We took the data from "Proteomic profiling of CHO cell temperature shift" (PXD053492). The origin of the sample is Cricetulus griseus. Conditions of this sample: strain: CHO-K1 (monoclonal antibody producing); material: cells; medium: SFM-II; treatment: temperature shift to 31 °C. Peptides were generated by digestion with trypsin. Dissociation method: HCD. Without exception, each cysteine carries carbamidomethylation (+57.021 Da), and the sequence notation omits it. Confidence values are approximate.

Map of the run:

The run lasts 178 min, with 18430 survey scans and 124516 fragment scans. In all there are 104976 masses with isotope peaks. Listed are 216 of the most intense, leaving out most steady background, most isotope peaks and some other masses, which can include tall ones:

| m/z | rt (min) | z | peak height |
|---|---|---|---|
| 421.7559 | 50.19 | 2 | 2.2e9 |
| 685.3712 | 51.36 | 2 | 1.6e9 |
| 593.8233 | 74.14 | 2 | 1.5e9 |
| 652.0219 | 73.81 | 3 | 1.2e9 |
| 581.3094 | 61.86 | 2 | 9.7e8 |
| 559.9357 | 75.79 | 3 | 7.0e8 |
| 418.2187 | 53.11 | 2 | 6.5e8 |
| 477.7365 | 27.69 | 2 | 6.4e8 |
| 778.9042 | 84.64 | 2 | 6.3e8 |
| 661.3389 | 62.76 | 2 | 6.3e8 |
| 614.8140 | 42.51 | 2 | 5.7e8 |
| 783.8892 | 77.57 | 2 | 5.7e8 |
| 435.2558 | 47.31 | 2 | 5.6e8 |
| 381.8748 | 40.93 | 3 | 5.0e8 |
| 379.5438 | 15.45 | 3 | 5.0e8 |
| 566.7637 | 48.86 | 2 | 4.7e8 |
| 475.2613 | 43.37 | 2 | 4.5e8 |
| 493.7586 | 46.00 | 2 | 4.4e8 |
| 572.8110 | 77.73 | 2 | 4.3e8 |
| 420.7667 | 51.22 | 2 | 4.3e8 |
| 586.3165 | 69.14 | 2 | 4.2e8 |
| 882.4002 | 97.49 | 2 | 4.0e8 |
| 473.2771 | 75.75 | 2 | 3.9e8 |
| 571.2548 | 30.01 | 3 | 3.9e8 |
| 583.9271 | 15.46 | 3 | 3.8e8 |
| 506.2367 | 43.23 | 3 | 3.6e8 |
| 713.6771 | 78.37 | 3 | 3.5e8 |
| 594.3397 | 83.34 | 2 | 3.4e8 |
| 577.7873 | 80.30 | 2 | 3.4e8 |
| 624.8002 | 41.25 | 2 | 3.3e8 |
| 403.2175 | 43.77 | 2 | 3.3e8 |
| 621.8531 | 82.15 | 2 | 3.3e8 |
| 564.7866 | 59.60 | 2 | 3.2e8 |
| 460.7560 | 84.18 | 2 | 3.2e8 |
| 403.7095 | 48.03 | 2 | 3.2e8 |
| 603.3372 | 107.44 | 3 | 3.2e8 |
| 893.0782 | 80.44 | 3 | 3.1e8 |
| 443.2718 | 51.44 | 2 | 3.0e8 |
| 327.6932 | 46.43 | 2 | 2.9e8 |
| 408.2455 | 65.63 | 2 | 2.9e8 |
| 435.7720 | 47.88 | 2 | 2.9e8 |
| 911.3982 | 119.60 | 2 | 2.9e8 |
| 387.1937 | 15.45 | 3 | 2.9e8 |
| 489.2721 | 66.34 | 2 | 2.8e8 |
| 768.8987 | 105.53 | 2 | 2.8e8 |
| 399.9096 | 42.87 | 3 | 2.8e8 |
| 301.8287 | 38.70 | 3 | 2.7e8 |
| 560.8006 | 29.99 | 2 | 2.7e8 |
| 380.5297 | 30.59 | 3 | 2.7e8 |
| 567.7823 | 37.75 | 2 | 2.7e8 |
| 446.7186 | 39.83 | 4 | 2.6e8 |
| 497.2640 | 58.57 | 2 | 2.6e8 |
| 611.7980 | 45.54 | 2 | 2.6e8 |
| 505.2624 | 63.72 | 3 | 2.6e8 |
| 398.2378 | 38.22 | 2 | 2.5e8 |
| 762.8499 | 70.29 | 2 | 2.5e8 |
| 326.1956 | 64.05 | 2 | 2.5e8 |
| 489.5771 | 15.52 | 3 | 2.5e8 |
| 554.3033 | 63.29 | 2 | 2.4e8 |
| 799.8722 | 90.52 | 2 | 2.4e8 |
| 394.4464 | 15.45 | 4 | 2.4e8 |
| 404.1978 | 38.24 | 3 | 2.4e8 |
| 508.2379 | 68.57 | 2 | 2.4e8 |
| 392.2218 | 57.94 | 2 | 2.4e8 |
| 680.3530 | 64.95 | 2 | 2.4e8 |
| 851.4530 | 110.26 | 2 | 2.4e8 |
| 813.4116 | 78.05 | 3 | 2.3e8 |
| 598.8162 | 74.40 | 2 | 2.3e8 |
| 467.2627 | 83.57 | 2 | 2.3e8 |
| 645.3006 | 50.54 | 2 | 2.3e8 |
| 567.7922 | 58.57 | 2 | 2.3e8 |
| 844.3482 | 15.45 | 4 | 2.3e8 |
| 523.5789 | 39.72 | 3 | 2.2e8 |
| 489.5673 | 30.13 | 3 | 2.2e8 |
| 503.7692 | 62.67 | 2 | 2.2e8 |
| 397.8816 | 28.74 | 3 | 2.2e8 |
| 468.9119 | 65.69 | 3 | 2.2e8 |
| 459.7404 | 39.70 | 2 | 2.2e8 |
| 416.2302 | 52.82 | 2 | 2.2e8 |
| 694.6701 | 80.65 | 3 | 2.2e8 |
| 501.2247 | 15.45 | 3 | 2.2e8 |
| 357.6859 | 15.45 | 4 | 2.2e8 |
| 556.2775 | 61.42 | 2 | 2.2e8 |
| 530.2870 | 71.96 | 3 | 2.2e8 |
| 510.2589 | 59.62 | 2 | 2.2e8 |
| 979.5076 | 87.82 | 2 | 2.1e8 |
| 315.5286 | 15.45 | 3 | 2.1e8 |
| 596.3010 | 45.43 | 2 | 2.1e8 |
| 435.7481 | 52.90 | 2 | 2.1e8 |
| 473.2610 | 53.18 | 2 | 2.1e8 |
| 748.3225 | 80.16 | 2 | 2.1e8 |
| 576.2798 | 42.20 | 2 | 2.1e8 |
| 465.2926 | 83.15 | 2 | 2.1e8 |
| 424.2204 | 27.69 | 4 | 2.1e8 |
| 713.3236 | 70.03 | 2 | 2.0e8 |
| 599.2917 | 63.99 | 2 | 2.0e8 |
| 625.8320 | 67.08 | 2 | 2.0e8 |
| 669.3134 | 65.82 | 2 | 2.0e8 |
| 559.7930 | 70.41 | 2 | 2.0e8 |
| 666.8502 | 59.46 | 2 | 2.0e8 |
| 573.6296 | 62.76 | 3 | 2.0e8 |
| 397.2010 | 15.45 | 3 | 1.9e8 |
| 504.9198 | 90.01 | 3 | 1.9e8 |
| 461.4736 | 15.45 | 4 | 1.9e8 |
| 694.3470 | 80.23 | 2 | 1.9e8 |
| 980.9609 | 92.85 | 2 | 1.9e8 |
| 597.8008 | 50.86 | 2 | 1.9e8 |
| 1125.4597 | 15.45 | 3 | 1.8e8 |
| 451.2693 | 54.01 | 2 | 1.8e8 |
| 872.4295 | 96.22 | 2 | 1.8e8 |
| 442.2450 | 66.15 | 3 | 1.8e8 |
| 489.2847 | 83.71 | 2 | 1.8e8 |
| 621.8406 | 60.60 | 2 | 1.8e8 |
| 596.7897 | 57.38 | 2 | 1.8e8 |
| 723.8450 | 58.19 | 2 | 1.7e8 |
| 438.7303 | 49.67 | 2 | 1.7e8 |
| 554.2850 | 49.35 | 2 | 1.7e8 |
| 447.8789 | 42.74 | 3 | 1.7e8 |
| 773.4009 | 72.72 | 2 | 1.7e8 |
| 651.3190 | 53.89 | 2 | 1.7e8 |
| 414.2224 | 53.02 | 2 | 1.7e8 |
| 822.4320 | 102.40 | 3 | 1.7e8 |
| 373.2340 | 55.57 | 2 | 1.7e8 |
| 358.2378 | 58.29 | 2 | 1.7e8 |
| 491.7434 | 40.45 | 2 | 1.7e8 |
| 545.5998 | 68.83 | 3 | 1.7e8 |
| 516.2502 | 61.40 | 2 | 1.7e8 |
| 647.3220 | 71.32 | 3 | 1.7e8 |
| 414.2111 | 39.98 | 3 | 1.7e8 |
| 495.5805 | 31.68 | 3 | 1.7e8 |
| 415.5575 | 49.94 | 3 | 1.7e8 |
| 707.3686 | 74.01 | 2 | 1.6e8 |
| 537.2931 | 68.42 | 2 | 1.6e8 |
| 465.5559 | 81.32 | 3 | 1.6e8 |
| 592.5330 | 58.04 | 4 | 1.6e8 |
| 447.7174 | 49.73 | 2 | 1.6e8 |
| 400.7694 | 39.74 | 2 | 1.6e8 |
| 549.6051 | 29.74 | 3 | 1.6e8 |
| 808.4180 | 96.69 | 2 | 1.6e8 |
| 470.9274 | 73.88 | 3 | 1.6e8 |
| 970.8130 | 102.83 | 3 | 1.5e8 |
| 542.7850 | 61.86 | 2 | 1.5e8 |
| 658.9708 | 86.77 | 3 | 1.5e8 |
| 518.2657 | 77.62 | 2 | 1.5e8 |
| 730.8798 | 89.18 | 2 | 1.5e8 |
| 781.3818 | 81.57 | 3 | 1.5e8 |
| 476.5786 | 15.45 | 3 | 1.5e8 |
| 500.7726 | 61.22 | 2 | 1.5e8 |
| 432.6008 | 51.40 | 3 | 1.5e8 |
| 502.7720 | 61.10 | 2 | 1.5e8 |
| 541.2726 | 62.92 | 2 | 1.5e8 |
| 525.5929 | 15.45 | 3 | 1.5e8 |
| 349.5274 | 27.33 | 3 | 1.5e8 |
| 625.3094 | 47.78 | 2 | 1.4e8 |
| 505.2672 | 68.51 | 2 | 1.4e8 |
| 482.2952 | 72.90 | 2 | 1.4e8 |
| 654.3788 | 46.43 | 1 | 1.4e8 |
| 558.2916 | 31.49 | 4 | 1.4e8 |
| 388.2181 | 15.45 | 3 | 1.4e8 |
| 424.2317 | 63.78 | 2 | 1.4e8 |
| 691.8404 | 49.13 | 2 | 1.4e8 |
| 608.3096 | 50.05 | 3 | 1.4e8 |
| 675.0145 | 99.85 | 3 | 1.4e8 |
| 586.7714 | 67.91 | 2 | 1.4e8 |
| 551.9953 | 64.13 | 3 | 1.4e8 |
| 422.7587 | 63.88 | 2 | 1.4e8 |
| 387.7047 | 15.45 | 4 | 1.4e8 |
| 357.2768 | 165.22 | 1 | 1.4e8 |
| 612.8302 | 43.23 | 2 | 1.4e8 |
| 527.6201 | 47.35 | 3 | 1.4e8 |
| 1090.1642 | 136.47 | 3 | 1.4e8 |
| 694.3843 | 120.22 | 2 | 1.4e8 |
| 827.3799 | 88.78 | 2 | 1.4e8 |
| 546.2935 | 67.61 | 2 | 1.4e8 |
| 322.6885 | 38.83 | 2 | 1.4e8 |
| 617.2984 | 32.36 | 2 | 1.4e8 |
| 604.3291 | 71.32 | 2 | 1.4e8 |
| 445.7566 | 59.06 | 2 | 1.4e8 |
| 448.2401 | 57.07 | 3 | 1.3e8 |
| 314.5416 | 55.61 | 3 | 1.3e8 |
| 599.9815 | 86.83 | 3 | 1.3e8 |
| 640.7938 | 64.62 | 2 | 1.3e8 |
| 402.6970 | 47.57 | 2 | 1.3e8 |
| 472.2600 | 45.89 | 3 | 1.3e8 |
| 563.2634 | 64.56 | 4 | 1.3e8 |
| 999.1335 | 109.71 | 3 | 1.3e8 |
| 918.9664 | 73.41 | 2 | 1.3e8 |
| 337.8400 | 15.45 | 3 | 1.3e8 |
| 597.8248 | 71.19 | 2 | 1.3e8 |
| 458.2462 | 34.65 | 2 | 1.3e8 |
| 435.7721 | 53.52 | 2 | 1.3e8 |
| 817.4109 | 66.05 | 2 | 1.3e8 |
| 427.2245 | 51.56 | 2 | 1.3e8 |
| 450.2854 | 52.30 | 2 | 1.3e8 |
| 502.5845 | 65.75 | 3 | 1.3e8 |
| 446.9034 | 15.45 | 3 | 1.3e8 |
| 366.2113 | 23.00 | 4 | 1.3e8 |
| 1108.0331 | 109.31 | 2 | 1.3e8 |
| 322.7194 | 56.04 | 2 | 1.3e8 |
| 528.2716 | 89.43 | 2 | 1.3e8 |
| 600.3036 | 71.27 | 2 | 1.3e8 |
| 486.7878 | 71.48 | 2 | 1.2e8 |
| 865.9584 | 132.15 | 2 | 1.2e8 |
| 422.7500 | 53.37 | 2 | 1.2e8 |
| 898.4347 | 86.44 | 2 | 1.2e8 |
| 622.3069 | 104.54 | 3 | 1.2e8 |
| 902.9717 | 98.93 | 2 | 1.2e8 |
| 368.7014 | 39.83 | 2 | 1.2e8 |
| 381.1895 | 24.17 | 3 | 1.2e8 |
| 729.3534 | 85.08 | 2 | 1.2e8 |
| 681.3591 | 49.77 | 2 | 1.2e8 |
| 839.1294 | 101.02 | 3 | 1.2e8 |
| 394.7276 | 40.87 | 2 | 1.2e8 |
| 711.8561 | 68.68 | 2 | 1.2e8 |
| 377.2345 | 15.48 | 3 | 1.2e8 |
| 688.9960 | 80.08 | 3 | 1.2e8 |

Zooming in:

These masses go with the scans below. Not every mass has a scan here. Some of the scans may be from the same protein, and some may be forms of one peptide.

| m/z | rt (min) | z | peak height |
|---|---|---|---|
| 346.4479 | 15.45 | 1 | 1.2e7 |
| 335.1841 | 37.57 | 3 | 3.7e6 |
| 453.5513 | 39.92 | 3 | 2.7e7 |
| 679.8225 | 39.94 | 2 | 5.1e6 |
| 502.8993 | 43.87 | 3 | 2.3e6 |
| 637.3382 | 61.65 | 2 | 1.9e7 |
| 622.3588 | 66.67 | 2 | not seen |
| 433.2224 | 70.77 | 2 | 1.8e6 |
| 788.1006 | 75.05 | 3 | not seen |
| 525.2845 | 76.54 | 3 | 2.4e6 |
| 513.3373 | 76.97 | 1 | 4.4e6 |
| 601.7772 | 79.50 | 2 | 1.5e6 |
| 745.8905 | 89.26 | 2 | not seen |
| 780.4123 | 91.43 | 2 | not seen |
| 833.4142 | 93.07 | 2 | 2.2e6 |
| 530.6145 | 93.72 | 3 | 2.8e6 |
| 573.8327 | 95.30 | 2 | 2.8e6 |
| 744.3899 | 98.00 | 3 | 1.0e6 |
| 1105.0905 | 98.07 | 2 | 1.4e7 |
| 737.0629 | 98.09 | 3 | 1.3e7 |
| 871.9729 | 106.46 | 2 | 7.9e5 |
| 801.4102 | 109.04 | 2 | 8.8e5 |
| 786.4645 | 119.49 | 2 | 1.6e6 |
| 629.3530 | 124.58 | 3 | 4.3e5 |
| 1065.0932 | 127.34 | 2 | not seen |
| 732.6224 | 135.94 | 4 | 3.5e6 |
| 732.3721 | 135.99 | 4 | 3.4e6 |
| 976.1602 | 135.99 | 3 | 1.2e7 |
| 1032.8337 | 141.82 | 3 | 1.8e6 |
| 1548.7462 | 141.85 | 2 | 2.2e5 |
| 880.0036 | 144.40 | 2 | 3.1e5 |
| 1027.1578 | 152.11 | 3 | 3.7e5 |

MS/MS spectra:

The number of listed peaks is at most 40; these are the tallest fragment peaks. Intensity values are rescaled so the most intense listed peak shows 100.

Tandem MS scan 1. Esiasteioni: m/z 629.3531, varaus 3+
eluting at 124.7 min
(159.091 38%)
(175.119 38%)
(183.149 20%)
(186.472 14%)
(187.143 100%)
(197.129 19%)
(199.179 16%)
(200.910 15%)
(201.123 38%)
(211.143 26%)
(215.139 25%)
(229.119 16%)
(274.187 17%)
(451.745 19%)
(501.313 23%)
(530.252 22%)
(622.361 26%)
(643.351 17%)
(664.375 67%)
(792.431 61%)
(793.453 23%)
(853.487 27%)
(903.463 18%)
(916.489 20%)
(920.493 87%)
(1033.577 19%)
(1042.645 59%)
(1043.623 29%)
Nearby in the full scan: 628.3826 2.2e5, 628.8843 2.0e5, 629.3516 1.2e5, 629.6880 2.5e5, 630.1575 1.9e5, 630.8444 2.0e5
Match: WTELLPLIQQYQVVR - firm
Source protein: Ribonuclease inhibitor (Rnh1, A0A061IDQ0)
Labelled peaks:
175.119: y1
274.187: y2
501.313: y4
664.375: y5
792.431: y6
920.493: y7
1033.577: y8
622.361: y10^2
530.252: b4
643.351: b5
853.487: b7
903.463: y7-NH3
183.149: LP-CO internal
211.143: LP internal
159.091: Imm-W

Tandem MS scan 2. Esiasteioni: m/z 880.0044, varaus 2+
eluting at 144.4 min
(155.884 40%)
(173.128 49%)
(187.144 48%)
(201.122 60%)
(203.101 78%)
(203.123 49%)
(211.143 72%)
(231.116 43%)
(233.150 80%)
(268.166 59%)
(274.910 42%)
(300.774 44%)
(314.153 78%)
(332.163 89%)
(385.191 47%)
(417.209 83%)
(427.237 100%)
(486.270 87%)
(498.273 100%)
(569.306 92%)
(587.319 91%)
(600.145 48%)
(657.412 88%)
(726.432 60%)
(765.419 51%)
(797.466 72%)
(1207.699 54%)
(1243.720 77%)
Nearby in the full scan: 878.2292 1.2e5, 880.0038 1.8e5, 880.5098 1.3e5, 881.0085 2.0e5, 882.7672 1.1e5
Match: VMTIAPGLFATPLLTTL - good
Source protein: 3-hydroxyacyl-CoA dehydrogenase type-2 (Hsd17b10, G3H7U0)
Labelled peaks:
233.150: y2
657.412: y6
1243.720: y12
231.116: b2
332.163: b3
314.153: b3-H2O
427.237: b4-H2O
498.273: b5-H2O
765.419: b8-H2O
203.123: a2
203.101: TT internal
211.143: PL internal
268.166: PGL internal
417.209: FATP internal
486.270: PGLFA internal
587.319: PGLFAT internal

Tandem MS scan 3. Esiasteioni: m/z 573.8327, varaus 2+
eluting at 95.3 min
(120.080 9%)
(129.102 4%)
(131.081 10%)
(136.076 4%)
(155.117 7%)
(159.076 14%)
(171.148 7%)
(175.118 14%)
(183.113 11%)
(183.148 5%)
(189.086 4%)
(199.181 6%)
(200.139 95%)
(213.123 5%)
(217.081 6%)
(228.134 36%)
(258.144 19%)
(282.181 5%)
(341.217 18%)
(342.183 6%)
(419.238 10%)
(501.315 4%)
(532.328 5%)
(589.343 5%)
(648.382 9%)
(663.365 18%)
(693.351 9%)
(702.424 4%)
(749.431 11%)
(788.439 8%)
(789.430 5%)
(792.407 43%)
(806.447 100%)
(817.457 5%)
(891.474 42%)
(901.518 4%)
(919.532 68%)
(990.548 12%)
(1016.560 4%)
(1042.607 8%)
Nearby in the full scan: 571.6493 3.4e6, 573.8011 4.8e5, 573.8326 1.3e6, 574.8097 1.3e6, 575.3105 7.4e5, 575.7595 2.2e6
Match: NLLGTFNVIR - firm
Source protein: 3-hydroxyacyl-CoA dehydrogenase type-2 (Hsd17b10, G3H7U0)
Labelled peaks:
175.118: y1
501.315: y4
648.382: y5
749.431: y6
806.447: y7
919.532: y8
228.134: b2
341.217: b3
788.439: y7-H2O
789.430: y7-NH3
901.518: y8-H2O
200.139: a2
131.081: GT-CO internal
159.076: GT internal
120.080: Imm-F

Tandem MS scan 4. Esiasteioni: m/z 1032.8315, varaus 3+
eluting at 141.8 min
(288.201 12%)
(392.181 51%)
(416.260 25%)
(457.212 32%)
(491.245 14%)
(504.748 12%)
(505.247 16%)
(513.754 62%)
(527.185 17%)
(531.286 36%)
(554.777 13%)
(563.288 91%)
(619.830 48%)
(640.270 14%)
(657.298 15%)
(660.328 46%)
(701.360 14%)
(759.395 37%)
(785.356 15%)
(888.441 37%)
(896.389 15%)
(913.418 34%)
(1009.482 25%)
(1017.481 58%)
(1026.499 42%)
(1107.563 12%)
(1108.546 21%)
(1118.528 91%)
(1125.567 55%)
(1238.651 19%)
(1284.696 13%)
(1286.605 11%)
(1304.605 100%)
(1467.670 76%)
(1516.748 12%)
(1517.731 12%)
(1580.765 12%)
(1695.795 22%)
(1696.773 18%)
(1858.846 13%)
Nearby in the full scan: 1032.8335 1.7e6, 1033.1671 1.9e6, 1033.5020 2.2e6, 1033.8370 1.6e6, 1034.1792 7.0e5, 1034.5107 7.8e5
Match: QPSCALQQLVLYDIYWTEEVEDQLR - firm
Source protein: Ribonuclease inhibitor (Rnh1, A0A061IDQ0)
Labelled peaks:
288.201: y2
416.260: y3
531.286: y4
660.328: y5
759.395: y6
888.441: y7
1017.481: y8
1118.528: y9
1304.605: y10
1467.670: y11
1580.765: y12
1695.795: y13
1858.846: y14
657.298: b6
785.356: b7
913.418: b8
1026.499: b9
1125.567: b10
1238.651: b11
1516.748: b13
1286.605: y10-H2O
527.185: b5-NH3
640.270: b6-NH3
896.389: b8-NH3
1009.482: b9-NH3
1107.563: b10-H2O
1108.546: b10-NH3
392.181: LYD internal
491.245: VLYD internal

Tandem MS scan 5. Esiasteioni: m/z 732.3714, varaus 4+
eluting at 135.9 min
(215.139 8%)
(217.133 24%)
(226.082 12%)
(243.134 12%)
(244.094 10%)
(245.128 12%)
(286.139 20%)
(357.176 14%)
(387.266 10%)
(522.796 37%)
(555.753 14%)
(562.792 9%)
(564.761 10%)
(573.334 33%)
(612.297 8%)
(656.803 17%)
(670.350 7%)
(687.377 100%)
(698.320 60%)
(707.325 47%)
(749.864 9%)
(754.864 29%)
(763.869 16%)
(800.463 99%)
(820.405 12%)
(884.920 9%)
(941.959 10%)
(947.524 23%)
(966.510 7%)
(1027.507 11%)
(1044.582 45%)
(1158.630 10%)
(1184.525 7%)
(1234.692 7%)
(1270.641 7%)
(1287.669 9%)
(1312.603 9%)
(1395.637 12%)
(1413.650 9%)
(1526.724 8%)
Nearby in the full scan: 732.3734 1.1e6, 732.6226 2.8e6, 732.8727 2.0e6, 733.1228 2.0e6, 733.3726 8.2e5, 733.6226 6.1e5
Match: LGDPAEYAHMVQTIIENPFLNGEVIR - firm
Source protein: 3-hydroxyacyl-CoA dehydrogenase type-2 (Hsd17b10, G3H7U0)
Labelled peaks:
387.266: y3
573.334: y5
687.377: y6
800.463: y7
947.524: y8
1044.582: y9
522.796: y9^2
1158.630: y10
1287.669: y11
286.139: b3
1184.525: b11
1312.603: b12
656.803: b12^2
1413.650: b13
707.325: b13^2
1526.724: b14
763.869: b14^2
820.405: b15^2
884.920: b16^2
941.959: b17^2
670.350: y6-NH3
1270.641: y11-NH3
1395.637: b13-H2O
698.320: b13-H2O^2
754.864: b14-H2O^2
215.139: TI internal
217.133: PF-CO internal
226.082: EN-H2O internal
243.134: IE internal
244.094: EN internal
245.128: PF internal
357.176: IEN internal

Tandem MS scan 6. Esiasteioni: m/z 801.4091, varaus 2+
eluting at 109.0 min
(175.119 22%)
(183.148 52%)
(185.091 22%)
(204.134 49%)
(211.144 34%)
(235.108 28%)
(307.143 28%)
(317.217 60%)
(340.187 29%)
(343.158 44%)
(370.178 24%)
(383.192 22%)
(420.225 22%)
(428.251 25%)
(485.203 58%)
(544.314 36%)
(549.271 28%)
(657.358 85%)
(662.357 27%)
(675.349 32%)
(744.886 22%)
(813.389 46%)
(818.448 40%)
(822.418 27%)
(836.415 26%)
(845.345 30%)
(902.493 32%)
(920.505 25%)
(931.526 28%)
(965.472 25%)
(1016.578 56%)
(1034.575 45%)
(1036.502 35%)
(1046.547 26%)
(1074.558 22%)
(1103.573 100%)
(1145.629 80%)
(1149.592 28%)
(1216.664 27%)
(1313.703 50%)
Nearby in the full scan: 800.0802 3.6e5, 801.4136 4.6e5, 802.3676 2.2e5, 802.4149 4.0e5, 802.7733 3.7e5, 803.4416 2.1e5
Match: SSNPLGDLGVLELCK - firm
Source protein: Ribonuclease inhibitor (Rnh1, A0A061IDQ0)
Labelled peaks:
307.143: y2
420.225: y3
549.271: y4
662.357: y5
818.448: y7
931.526: y8
1046.547: y9
1103.573: y10
1216.664: y11
1313.703: y12
657.358: y12^2
343.158: GDLG internal
383.192: PLGD internal

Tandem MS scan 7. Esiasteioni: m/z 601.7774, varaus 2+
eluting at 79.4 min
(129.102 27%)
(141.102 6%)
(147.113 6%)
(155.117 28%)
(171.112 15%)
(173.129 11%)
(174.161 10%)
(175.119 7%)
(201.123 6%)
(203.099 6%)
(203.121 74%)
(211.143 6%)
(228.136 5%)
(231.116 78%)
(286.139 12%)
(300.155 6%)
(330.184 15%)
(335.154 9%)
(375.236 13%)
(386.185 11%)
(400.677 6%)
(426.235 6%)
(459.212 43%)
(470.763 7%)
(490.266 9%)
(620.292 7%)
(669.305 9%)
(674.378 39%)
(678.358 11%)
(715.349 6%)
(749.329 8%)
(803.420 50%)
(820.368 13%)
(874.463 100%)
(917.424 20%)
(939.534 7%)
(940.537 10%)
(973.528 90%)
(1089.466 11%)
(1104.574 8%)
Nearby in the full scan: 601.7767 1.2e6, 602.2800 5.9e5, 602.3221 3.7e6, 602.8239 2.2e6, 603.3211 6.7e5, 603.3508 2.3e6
Match: LGDPAEYAHMV - firm
Source protein: 3-hydroxyacyl-CoA dehydrogenase type-2 (Hsd17b10, G3H7U0)
Labelled peaks:
386.185: y3
620.292: y5
749.329: y6
820.368: y7
917.424: y8
459.212: y8^2
1089.466: y10
171.112: b2
286.139: b3
231.116: y2-H2O

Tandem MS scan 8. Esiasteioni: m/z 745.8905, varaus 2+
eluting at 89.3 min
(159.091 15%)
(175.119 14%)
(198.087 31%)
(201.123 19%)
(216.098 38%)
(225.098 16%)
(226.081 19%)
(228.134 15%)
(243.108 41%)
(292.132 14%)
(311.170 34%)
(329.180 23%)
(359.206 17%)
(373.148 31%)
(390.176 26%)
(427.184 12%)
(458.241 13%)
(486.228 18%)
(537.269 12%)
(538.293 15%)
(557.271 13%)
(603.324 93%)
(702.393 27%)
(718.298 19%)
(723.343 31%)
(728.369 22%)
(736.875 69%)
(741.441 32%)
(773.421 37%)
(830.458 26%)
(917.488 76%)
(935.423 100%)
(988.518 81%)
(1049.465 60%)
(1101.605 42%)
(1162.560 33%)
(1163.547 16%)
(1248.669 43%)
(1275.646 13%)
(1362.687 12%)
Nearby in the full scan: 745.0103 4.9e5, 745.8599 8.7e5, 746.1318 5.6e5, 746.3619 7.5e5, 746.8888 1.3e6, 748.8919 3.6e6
Match: QNFLASQVPFPSR - firm
Source protein: 3-hydroxyacyl-CoA dehydrogenase type-2 (Hsd17b10, G3H7U0)
Labelled peaks:
175.119: y1
359.206: y3
603.324: y5
702.393: y6
830.458: y7
917.488: y8
988.518: y9
1101.605: y10
1248.669: y11
243.108: b2
390.176: b3
225.098: b2-H2O
226.081: b2-NH3
373.148: b3-NH3
486.228: b4-NH3
557.271: b5-NH3
736.875: prec-H2O^2
198.087: SQ-H2O internal
216.098: SQ internal
228.134: QV internal

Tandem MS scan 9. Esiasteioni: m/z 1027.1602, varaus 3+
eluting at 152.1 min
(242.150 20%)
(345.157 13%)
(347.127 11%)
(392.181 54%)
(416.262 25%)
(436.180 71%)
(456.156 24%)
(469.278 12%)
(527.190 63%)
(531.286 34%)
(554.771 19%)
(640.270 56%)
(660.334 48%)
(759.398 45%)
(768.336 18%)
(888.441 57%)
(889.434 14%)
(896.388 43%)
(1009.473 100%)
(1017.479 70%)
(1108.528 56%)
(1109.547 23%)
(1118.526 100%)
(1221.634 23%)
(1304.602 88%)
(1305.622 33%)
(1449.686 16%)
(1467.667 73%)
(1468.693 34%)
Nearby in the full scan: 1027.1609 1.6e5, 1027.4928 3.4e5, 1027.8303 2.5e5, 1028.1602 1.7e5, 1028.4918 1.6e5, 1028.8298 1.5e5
Against scan 4, the neutral mass is about 17.01 Da lighter. Shared peaks include that scan's y4, y5, y6, y7, y8, y9, y10 and y11. Shifted by that mass: that scan's b6 to 640.270, b7 to 768.336, b8 to 896.388, b9 to 1009.473, b11 to 1221.634.
Match: [Gln->pyro-Glu]-QPSCALQQLVLYDIYWTEEVEDQLR - firm
Source protein: Ribonuclease inhibitor (Rnh1, A0A061IDQ0)
Labelled peaks:
416.262: y3
531.286: y4
660.334: y5
759.398: y6
888.441: y7
1017.479: y8
1118.526: y9
1304.602: y10
1467.667: y11
456.156: b4
527.190: b5
640.270: b6
768.336: b7
896.388: b8
1009.473: b9
1108.528: b10
1221.634: b11
242.150: LQ internal
345.157: CAL internal
392.181: LYD internal
469.278: QQLV internal

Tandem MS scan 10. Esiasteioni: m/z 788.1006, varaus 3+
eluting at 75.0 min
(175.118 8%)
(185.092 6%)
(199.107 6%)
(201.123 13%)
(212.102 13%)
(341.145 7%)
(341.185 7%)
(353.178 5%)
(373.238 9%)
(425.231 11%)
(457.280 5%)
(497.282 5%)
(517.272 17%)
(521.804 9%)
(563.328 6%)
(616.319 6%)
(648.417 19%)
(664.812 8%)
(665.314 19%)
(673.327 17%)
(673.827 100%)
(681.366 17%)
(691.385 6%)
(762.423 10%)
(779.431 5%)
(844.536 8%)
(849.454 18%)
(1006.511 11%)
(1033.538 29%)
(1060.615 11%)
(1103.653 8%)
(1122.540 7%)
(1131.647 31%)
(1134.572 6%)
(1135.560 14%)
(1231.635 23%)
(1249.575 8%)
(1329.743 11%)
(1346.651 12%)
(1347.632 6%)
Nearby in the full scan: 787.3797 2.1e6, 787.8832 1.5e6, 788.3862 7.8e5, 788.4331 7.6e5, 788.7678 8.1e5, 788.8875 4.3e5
Match: RPLPALPVSEAPTPSPAPSPAPGR - good
Source protein: Embryonal Fyn-associated substrate (I79_013420, G3HRF3)
Labelled peaks:
175.118: y1
497.282: y5
681.366: y7
341.185: y7^2
849.454: y9
425.231: y9^2
1033.538: y11
517.272: y11^2
1231.635: y13
616.319: y13^2
648.417: b6
373.238: b7^2
844.536: b8
1060.615: b10
1131.647: b11
1329.743: b13
457.280: b9-H2O^2
521.804: b10-H2O^2
1103.653: a11
185.092: PS internal
199.107: PT internal
353.178: PSPA internal

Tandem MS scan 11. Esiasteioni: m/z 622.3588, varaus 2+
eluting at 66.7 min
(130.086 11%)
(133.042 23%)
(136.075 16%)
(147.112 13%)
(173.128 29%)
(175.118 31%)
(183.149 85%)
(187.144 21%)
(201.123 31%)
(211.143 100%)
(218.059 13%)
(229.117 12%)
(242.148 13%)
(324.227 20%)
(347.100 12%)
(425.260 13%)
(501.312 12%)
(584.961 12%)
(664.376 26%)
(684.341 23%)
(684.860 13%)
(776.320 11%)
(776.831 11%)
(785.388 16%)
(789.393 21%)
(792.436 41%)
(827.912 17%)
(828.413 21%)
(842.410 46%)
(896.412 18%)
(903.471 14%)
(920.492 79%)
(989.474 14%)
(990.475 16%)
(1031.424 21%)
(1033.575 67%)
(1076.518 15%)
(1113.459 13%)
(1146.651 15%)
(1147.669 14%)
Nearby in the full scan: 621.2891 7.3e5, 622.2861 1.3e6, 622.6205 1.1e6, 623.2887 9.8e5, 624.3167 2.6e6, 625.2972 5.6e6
Compared with scan 1, the neutral mass is about 642.33 Da lighter. Recurring here: that scan's y1, y4, y5, y6, y7 and y8.
Match: PLIQQYQVVR - firm
Source protein: Ribonuclease inhibitor (Rnh1, A0A061IDQ0)
Labelled peaks:
175.118: y1
501.312: y4
664.376: y5
792.436: y6
920.492: y7
1033.575: y8
1146.651: y9
211.143: b2
324.227: b3
903.471: y7-NH3
183.149: a2
242.148: IQ internal
136.075: Imm-Y

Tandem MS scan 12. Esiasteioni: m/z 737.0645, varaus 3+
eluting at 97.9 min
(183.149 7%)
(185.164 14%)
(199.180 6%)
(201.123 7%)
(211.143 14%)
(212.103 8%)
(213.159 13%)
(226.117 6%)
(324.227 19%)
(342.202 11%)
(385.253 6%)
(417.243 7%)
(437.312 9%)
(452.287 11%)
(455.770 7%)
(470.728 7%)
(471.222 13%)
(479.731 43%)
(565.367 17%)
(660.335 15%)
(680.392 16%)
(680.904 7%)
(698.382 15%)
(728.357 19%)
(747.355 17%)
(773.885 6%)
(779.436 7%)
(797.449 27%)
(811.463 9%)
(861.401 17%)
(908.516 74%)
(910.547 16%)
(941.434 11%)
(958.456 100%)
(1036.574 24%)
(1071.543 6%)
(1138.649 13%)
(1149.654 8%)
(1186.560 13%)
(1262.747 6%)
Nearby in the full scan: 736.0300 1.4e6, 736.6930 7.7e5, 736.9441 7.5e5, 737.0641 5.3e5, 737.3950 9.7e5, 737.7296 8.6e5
Match: LVGQGATAVLLDLPNSGGEAQAK - firm
Source protein: 3-hydroxyacyl-CoA dehydrogenase type-2 (Hsd17b10, G3H7U0)
Labelled peaks:
417.243: y4
660.335: y7
747.355: y8
861.401: y9
958.456: y10
479.731: y10^2
1071.543: y11
1186.560: y12
213.159: b2
698.382: b8
797.449: b9
1138.649: b12
201.123: y2-NH3
941.434: y10-NH3
470.728: y10-H2O^2
471.222: y10-NH3^2
779.436: b9-H2O
185.164: a2
183.149: LP-CO internal
211.143: LP internal
212.103: PN internal
342.202: LLD internal

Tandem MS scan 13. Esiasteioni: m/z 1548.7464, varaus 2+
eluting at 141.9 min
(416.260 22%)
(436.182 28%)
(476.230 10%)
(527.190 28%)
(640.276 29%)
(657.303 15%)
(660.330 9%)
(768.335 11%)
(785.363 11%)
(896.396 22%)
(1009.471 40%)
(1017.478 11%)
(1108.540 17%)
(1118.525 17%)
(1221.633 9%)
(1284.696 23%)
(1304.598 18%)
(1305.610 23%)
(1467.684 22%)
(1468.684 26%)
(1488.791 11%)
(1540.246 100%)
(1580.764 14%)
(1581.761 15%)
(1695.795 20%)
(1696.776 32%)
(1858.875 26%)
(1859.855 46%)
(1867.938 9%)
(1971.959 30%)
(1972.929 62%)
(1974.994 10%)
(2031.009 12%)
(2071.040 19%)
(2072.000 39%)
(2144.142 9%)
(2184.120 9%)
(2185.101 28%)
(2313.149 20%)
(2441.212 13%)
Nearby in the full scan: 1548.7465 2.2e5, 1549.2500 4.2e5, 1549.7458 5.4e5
Same neutral mass as scan 4, at another charge and at about the same time. Shared peaks include scan 4's y5, y8, y9, y10, y11, y12, y13 and y14.
Match: QPSCALQQLVLYDIYWTEEVEDQLR - firm
Source protein: Ribonuclease inhibitor (Rnh1, A0A061IDQ0)
Labelled peaks:
416.260: y3
660.330: y5
1017.478: y8
1118.525: y9
1304.598: y10
1467.684: y11
1580.764: y12
1695.795: y13
1858.875: y14
1971.959: y15
2071.040: y16
2184.120: y17
657.303: b6
785.363: b7
527.190: b5-NH3
640.276: b6-NH3
768.335: b7-NH3
896.396: b8-NH3
1009.471: b9-NH3
1108.540: b10-NH3
1221.633: b11-NH3
1540.246: prec-NH3^2
1305.610: y10 iso1
1468.684: y11 iso1
1581.761: y12 iso1

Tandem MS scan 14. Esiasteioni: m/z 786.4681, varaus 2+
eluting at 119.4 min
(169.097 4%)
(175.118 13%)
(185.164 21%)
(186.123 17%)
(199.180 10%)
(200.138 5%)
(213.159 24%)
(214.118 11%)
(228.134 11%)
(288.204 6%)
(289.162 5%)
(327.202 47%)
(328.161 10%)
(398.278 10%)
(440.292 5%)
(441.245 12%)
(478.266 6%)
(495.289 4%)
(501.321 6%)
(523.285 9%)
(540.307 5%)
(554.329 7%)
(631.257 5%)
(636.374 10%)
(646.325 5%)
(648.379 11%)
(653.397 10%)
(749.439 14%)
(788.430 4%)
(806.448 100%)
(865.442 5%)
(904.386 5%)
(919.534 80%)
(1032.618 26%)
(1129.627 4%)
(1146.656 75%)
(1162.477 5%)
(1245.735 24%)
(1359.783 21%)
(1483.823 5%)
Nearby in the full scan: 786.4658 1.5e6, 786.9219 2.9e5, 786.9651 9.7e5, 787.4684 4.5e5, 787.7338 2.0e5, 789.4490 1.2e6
Relative to scan 3, this peptide measures about 425.27 Da heavier. Shared peaks include scan 3's y1, y4, y5, y6, y7 and y8. Moved by the same mass: scan 3's b2 to 653.397 (b6 here).
Match: VLNVNLLGTFNVIR - firm
Source protein: 3-hydroxyacyl-CoA dehydrogenase type-2 (Hsd17b10, G3H7U0)
Labelled peaks:
175.118: y1
288.204: y2
501.321: y4
648.379: y5
749.439: y6
806.448: y7
919.534: y8
1032.618: y9
1146.656: y10
1245.735: y11
1359.783: y12
213.159: b2
327.202: b3
540.307: b5
653.397: b6
788.430: y7-H2O
1129.627: y10-NH3
523.285: b5-NH3
636.374: b6-NH3
185.164: a2
186.123: NV-CO internal
200.138: LN-CO internal
214.118: NV internal
228.134: LN internal
328.161: NVN internal
441.245: LNVN internal

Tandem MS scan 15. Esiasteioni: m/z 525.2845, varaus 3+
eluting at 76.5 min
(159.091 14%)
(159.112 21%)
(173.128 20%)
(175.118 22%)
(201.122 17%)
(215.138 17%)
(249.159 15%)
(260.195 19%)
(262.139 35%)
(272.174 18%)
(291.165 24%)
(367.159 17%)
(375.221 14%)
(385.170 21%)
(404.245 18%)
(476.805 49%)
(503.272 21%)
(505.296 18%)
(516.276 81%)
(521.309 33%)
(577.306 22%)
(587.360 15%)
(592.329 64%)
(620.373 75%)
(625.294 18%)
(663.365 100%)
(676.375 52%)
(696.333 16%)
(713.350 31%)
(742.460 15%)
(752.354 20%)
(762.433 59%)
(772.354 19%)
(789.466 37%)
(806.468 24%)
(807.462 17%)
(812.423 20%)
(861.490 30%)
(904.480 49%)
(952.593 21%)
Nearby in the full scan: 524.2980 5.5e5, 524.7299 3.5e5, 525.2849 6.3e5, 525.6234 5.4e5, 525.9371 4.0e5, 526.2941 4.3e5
Match: GVNQATAAVVASTISGK - good
Source protein: Huntingtin-interacting protein 1 (I79_007259, G3HA18)
Labelled peaks:
291.165: y3
404.245: y4
505.296: y5
592.329: y6
663.365: y7
762.433: y8
713.350: b8
812.423: b9
625.294: b7-NH3
696.333: b8-NH3

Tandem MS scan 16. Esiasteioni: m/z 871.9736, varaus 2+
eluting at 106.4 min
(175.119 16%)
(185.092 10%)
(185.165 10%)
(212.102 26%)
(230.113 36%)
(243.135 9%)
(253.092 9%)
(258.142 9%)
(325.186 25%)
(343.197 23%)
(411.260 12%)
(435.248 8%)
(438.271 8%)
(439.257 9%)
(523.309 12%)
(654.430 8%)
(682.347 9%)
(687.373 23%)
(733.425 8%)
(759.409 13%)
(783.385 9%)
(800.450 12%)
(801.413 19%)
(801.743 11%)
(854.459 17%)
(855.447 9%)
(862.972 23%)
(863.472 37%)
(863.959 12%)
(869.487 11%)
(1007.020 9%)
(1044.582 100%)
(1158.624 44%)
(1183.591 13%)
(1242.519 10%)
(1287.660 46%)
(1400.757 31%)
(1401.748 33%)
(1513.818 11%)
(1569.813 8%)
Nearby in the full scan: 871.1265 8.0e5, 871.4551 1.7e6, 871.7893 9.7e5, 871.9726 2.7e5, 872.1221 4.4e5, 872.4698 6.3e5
Relative to scan 5, this peptide measures about 1183.52 Da lighter. Recurring here: scan 5's y6, y7, y9, y10 and y11. Shifted by that mass: scan 5's b14 to 343.197 (b3 here).
Match: QTIIENPFLNGEVIR - firm
Source protein: 3-hydroxyacyl-CoA dehydrogenase type-2 (Hsd17b10, G3H7U0)
Labelled peaks:
175.119: y1
687.373: y6
800.450: y7
1044.582: y9
1158.624: y10
1287.660: y11
1400.757: y12
1513.818: y13
230.113: b2
343.197: b3
212.102: b2-H2O
325.186: b3-H2O
438.271: b4-H2O
439.257: b4-NH3
682.347: b6-NH3
862.972: prec-H2O^2
863.472: prec-NH3^2
243.135: IE internal

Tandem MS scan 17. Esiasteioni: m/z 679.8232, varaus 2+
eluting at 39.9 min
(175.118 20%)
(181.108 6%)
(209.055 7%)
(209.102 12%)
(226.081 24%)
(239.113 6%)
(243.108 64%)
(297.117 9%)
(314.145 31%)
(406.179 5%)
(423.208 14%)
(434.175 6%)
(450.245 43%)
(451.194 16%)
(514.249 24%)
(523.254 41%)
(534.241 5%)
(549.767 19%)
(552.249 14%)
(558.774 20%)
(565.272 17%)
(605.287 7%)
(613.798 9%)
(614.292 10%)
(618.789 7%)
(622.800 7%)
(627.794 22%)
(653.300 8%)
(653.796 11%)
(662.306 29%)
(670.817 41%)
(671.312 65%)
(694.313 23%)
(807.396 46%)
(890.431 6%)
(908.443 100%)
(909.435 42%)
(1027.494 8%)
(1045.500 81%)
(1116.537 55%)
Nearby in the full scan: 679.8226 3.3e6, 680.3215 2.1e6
Match: NQAHTLEDFQR - firm
Source protein: 3-hydroxyacyl-CoA dehydrogenase type-2 (Hsd17b10, G3H7U0)
Labelled peaks:
175.118: y1
450.245: y3
565.272: y4
694.313: y5
807.396: y6
908.443: y7
1045.500: y8
523.254: y8^2
1116.537: y9
558.774: y9^2
622.800: y10^2
243.108: b2
314.145: b3
552.249: b5
890.431: y7-H2O
1027.494: y8-H2O
514.249: y8-H2O^2
549.767: y9-H2O^2
613.798: y10-H2O^2
614.292: y10-NH3^2
226.081: b2-NH3
297.117: b3-NH3
434.175: b4-NH3
534.241: b5-H2O
670.817: prec-H2O^2
671.312: prec-NH3^2
181.108: AH-CO internal
209.102: AH internal
239.113: HT internal

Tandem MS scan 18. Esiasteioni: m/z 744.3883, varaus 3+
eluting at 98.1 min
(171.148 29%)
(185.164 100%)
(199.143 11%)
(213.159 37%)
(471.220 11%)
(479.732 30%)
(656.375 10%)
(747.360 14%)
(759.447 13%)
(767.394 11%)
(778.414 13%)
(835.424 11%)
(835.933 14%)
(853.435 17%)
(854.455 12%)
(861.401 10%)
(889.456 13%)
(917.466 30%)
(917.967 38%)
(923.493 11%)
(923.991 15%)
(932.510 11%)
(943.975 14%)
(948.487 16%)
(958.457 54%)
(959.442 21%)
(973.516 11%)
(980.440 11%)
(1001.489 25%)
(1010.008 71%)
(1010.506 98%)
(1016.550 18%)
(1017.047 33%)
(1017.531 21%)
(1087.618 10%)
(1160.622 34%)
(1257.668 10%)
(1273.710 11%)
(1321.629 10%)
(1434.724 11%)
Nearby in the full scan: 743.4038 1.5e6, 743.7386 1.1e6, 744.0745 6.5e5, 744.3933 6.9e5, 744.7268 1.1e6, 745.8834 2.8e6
Match: LVGQGATAVLLDLPNSGGEAQAK, carrying a sodium ion in place of a proton (+21.982 Da) at an undetermined site - tentative
Source protein: 3-hydroxyacyl-CoA dehydrogenase type-2 (Hsd17b10, G3H7U0), if the peptide is right
Labelled peaks:
747.360: y8
861.401: y9
958.457: y10
479.732: y10^2
1321.629: y13
1434.724: y14
767.394: y15^2
853.435: y17^2
917.466: y19^2
1010.008: y21^2
213.159: b2
1160.622: b12
1273.710: b13
471.220: y10-NH3^2
1001.489: y21-NH3^2
185.164: a2
917.967: y19^2 iso1
1010.506: y21^2 iso1

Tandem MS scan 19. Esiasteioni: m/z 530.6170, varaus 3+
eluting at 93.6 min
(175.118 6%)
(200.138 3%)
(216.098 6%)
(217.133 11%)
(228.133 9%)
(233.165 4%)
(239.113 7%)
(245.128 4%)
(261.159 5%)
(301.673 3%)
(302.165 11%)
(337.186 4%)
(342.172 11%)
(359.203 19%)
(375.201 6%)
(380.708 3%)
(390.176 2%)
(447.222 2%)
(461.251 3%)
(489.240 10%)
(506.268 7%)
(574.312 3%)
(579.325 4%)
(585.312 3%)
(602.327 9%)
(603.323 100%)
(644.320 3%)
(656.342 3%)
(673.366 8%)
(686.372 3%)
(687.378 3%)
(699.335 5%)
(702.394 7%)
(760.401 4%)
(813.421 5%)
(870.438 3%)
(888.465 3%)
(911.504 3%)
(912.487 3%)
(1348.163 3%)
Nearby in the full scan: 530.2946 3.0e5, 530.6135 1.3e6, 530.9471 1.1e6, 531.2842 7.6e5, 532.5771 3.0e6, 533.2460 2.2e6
Relative to scan 8, the neutral mass is about 99.06 Da heavier. The peaks in common include that scan's y1, y3, y5 and y6. Moved by the same mass: scan 8's b2 to 342.172 (b3 here), b3 to 489.240 (b4 here).
Match: VQNFLASQVPFPSR - firm
Source protein: 3-hydroxyacyl-CoA dehydrogenase type-2 (Hsd17b10, G3H7U0)
Labelled peaks:
175.118: y1
359.203: y3
506.268: y4
603.323: y5
302.165: y5^2
702.394: y6
228.133: b2
342.172: b3
489.240: b4
602.327: b5
673.366: b6
760.401: b7
888.465: b8
813.421: y7-NH3
656.342: b6-NH3
870.438: b8-H2O
200.138: a2
461.251: a4
216.098: SQ internal
217.133: PF-CO internal
233.165: FL-CO internal
245.128: PF internal
261.159: FL internal
375.201: NFL internal
390.176: QNF internal

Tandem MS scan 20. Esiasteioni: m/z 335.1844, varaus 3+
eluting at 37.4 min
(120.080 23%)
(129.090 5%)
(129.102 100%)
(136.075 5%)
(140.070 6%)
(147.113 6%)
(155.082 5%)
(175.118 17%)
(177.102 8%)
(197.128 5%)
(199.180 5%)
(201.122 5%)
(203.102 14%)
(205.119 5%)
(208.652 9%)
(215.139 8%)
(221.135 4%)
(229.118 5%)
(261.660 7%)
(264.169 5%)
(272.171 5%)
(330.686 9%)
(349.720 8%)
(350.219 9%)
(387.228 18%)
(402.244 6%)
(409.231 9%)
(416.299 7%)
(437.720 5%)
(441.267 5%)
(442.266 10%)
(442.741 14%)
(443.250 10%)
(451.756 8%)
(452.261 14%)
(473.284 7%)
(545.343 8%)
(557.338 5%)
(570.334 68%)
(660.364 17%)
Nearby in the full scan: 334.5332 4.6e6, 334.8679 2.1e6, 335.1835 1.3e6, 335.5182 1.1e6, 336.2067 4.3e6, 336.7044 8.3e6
Match: TELDELKR - firm
Source protein: Huntingtin-interacting protein 1 (I79_007259, G3HA18)
Labelled peaks:
175.118: y1
416.299: y3
208.652: y3^2
545.343: y4
660.364: y5
330.686: y5^2
387.228: y6^2
264.169: y4-H2O^2
442.741: y7-H2O^2
203.102: a2

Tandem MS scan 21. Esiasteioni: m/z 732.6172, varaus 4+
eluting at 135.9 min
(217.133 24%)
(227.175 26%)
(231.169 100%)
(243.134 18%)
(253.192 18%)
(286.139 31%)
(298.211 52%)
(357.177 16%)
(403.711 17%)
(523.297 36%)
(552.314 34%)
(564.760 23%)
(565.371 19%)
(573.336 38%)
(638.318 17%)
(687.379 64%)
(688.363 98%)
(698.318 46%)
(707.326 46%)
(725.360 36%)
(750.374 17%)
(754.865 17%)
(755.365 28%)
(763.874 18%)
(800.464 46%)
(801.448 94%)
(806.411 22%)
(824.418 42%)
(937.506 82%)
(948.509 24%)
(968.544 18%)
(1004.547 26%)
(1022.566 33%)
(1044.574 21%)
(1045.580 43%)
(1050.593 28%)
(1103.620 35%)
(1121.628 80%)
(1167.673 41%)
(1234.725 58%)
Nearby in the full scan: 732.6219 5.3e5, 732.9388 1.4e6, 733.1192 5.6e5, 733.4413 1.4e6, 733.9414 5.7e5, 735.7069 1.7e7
Against scan 5, the neutral mass is about 0.98 Da heavier. The peaks in common include that scan's b3, b13^2, b14^2 and y5. Moved by the same mass, divided by the ion's charge: that scan's y6 to 688.363, y7 to 801.448, y8 to 948.509, y9 to 1045.580, y9^2 to 523.297.
Match: LGDPAEYAHMVQTIIENPFLN[Deamidated]GEVIR - good
Source protein: 3-hydroxyacyl-CoA dehydrogenase type-2 (Hsd17b10, G3H7U0)
Labelled peaks:
573.336: y5
688.363: y6
801.448: y7
948.509: y8
1045.580: y9
523.297: y9^2
286.139: b3
707.326: b13^2
763.874: b14^2
698.318: b13-H2O^2
754.865: b14-H2O^2
755.365: b14-NH3^2
357.177: IEN internal

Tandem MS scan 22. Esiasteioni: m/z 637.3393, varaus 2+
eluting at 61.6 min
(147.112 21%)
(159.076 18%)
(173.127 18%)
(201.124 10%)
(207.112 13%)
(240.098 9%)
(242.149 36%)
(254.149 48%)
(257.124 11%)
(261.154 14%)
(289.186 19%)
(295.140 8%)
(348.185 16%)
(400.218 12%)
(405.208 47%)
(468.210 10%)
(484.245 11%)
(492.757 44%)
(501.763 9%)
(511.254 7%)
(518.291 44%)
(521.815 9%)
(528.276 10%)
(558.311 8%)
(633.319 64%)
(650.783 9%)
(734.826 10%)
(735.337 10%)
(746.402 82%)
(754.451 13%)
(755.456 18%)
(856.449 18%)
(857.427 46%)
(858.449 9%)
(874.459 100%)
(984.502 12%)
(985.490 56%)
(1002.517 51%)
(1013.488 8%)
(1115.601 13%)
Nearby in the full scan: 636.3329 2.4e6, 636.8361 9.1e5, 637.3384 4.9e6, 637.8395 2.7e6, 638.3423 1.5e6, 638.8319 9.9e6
Match: ASLQQLDLGSNK - firm
Source protein: Ribonuclease inhibitor (Rnh1, A0A061IDQ0)
Labelled peaks:
147.112: y1
261.154: y2
348.185: y3
405.208: y4
518.291: y5
633.319: y6
746.402: y7
874.459: y8
1002.517: y9
501.763: y9^2
1115.601: y10
159.076: b2
400.218: b4
528.276: b5
856.449: y8-H2O
857.427: y8-NH3
984.502: y9-H2O
985.490: y9-NH3
492.757: y9-H2O^2
254.149: b3-H2O
511.254: b5-NH3
173.127: SL-CO internal
201.124: SL internal
242.149: LQ internal
257.124: QQ internal

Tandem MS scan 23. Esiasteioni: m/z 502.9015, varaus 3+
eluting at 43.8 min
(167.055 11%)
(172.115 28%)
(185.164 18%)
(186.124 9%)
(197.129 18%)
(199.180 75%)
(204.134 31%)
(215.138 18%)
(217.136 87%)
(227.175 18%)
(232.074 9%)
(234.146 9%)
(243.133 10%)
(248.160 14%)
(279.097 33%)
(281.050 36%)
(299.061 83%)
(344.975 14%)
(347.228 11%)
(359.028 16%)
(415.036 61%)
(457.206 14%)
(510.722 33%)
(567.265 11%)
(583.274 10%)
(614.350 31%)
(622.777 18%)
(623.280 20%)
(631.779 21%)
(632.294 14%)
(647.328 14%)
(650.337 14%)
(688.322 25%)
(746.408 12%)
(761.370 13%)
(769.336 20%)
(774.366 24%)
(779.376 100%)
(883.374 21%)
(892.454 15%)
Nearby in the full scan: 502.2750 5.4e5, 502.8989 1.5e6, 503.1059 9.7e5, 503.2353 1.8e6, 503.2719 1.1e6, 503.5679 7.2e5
Match: MIELHNGEYSEGK - firm
Source protein: Cathepsin L (LOC100768693, G3INC5)
Labelled peaks:
204.134: y2
583.274: y5
769.336: y7
883.374: y8
510.722: y9^2
567.265: y10^2
631.779: y11^2
688.322: y12^2
186.124: y2-H2O
622.777: y11-H2O^2
623.280: y11-NH3^2
217.136: a2

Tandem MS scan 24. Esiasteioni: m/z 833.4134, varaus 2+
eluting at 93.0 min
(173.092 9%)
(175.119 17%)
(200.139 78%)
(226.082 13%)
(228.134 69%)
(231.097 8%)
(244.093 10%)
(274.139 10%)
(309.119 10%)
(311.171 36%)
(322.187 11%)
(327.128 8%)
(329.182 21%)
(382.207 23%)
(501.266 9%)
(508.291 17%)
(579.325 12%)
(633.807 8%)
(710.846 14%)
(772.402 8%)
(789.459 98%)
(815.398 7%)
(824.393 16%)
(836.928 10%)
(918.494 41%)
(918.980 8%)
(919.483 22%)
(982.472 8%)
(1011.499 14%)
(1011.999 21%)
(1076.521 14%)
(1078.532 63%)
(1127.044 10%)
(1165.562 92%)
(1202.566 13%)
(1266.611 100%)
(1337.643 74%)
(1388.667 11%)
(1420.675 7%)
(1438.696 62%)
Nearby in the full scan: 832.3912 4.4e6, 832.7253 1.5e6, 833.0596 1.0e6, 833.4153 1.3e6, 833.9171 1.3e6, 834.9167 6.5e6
Match: NLTATSCEPLASVFR - firm
Source protein: Ribonuclease inhibitor (Rnh1, A0A061IDQ0)
Labelled peaks:
175.119: y1
322.187: y2
508.291: y4
579.325: y5
789.459: y7
918.494: y8
1078.532: y9
1165.562: y10
1266.611: y11
633.807: y11^2
1337.643: y12
1438.696: y13
228.134: b2
329.182: b3
501.266: b5
1420.675: y13-H2O
710.846: y13-H2O^2
311.171: b3-H2O
382.207: b4-H2O
200.139: a2
173.092: TA internal
274.139: TAT internal

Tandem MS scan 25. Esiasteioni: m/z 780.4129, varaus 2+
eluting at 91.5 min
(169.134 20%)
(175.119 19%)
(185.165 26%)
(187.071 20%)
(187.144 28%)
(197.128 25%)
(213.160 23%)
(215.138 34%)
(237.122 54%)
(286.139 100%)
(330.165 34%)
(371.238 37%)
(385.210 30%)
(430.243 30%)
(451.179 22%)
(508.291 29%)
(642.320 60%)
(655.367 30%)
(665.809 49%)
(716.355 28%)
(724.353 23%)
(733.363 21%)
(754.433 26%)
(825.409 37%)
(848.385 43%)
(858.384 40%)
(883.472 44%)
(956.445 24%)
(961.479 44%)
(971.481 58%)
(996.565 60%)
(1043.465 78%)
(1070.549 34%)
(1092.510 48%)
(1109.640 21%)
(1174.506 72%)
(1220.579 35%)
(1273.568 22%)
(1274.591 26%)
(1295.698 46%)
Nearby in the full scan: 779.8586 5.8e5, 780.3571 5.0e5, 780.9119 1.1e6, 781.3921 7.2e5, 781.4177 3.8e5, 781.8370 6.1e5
Match: TYGEILEVFHPVR - firm
Source protein: NADH dehydrogenase [ubiquinone] 1 subunit C2 (Ndufc2, G3I5D2)
Labelled peaks:
175.119: y1
371.238: y3
508.291: y4
655.367: y5
754.433: y6
883.472: y7
996.565: y8
1109.640: y9
1295.698: y11
451.179: b4
237.122: a2
Probable second peptide in the scan: ADVVMSMTTDDFVK (2+), giving b2 187.071, b3 286.139, y9 1043.465, y10 1174.506, y11 1273.568

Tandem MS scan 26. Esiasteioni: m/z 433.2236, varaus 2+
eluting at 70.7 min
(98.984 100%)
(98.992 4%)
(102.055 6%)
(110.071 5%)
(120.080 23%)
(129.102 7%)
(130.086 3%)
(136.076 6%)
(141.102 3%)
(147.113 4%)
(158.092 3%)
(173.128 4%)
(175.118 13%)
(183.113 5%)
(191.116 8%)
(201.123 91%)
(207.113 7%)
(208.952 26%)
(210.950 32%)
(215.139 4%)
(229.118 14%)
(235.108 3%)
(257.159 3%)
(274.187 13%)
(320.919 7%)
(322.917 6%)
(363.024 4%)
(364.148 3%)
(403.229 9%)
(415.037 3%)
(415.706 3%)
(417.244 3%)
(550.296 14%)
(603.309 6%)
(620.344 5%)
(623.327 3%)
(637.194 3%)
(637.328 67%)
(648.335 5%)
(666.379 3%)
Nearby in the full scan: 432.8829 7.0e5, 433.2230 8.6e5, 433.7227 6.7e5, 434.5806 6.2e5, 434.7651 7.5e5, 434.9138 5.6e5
Match: DLSFEVR - firm
Source protein: ATP-binding cassette sub-family D member 3 (Abcd3, A0A8C2MV85)
Labelled peaks:
175.118: y1
274.187: y2
403.229: y3
550.296: y4
637.328: y5
229.118: b2
158.092: y1-NH3
257.159: y2-NH3
201.123: a2
207.113: SF-CO internal
235.108: SF internal
364.148: SFE internal
102.055: Imm-E
120.080: Imm-F

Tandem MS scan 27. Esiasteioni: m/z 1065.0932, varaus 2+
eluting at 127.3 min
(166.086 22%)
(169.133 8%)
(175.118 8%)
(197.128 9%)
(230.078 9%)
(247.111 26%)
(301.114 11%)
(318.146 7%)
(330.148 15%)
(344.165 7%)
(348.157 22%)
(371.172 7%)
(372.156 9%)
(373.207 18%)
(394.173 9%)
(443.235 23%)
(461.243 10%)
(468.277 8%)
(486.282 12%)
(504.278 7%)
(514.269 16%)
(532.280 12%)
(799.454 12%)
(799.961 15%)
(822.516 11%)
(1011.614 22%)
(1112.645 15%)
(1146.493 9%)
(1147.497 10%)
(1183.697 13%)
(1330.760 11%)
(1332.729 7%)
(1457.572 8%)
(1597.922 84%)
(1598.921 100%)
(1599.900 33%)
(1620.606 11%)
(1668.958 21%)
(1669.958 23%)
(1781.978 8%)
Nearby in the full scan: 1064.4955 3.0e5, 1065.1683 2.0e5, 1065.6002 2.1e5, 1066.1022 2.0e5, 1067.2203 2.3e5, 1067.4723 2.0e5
Match: VM[Oxidation]TIAPGLFATPLLTTLPEK - good
Source protein: 3-hydroxyacyl-CoA dehydrogenase type-2 (Hsd17b10, G3H7U0)
Labelled peaks:
373.207: y3
1011.614: y9
1112.645: y10
1183.697: y11
1330.760: y12
1597.922: y15
799.454: y15^2
1668.958: y16
247.111: b2
348.157: b3
461.243: b4
532.280: b5
468.277: y4-H2O
330.148: b3-H2O
443.235: b4-H2O
514.269: b5-H2O
799.961: y15^2 iso1
1598.921: y15 iso1
1669.958: y16 iso1

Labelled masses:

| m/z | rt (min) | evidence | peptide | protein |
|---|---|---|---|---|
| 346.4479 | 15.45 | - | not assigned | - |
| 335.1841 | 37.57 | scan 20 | TELDELKR | Huntingtin-interacting protein 1 (G3HA18) |
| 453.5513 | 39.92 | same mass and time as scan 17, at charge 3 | NQAHTLEDFQR | Hsd17b10 |
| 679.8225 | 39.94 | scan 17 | NQAHTLEDFQR | Hsd17b10 |
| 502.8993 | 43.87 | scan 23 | MIELHNGEYSEGK | Cathepsin L (G3INC5) |
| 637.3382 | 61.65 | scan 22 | ASLQQLDLGSNK | Rnh1 |
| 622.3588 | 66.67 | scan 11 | PLIQQYQVVR | Rnh1 |
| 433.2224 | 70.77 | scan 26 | DLSFEVR | Abcd3 |
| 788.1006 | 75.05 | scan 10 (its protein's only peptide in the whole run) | RPLPALPVSEAPTPSPAPSPAPGR | Embryonal Fyn-associated substrate (G3HRF3) (rests on one peptide) |
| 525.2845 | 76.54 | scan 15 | GVNQATAAVVASTISGK | Huntingtin-interacting protein 1 (G3HA18) |
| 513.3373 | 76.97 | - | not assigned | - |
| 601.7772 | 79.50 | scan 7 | LGDPAEYAHMV | Hsd17b10 |
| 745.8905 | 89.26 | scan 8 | QNFLASQVPFPSR | Hsd17b10 |
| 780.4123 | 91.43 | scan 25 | TYGEILEVFHPVR | Ndufc2 |
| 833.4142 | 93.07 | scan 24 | NLTATSCEPLASVFR | Rnh1 |
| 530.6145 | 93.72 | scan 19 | VQNFLASQVPFPSR | Hsd17b10 |
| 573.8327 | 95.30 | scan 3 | NLLGTFNVIR | Hsd17b10 |
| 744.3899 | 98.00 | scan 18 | LVGQGATAVLLDLPNSGGEAQAK, carrying a sodium ion in place of a proton (+21.982 Da) at an undetermined site (only a guess) | Hsd17b10, if the peptide is right |
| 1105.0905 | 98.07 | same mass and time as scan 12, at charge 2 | LVGQGATAVLLDLPNSGGEAQAK | Hsd17b10 |
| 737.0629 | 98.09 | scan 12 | LVGQGATAVLLDLPNSGGEAQAK | Hsd17b10 |
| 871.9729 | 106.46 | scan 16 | QTIIENPFLNGEVIR | Hsd17b10 |
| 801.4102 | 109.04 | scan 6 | SSNPLGDLGVLELCK | Rnh1 |
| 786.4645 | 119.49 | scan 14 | VLNVNLLGTFNVIR | Hsd17b10 |
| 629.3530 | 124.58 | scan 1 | WTELLPLIQQYQVVR | Rnh1 |
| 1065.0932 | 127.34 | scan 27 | VM[Oxidation]TIAPGLFATPLLTTLPEK | Hsd17b10 |
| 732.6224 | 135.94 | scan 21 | LGDPAEYAHMVQTIIENPFLN[Deamidated]GEVIR | Hsd17b10 |
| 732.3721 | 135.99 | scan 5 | LGDPAEYAHMVQTIIENPFLNGEVIR | Hsd17b10 |
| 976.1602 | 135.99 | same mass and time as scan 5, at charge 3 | LGDPAEYAHMVQTIIENPFLNGEVIR | Hsd17b10 |
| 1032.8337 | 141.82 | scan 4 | QPSCALQQLVLYDIYWTEEVEDQLR | Rnh1 |
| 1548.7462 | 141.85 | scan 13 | QPSCALQQLVLYDIYWTEEVEDQLR | Rnh1 |
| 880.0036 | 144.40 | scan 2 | VMTIAPGLFATPLLTTL | Hsd17b10 |
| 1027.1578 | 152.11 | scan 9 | [Gln->pyro-Glu]-QPSCALQQLVLYDIYWTEEVEDQLR | Rnh1 |

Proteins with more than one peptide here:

- Scans 1, 4, 6, 9, 11, 13, 22 and 24: 6 peptides of Ribonuclease inhibitor (Rnh1, A0A061IDQ0). These scans cover residues 53-67, 186-200, 260-271, 382-396 and 457-481 of its 494 residues.
- Scans 2, 3, 5, 7, 8, 12, 14, 16, 17, 19, 21 and 27: 11 peptides of 3-hydroxyacyl-CoA dehydrogenase type-2 (Hsd17b10, G3H7U0). These scans cover residues 30-52, 106-130 and 193-252 of its 261 residues. Scan 18 may belong here too.
- Scans 15 and 20: 2 peptides of Huntingtin-interacting protein 1 (I79_007259, G3HA18). These scans cover residues 479-486 and 992-1008 of its 2050 residues.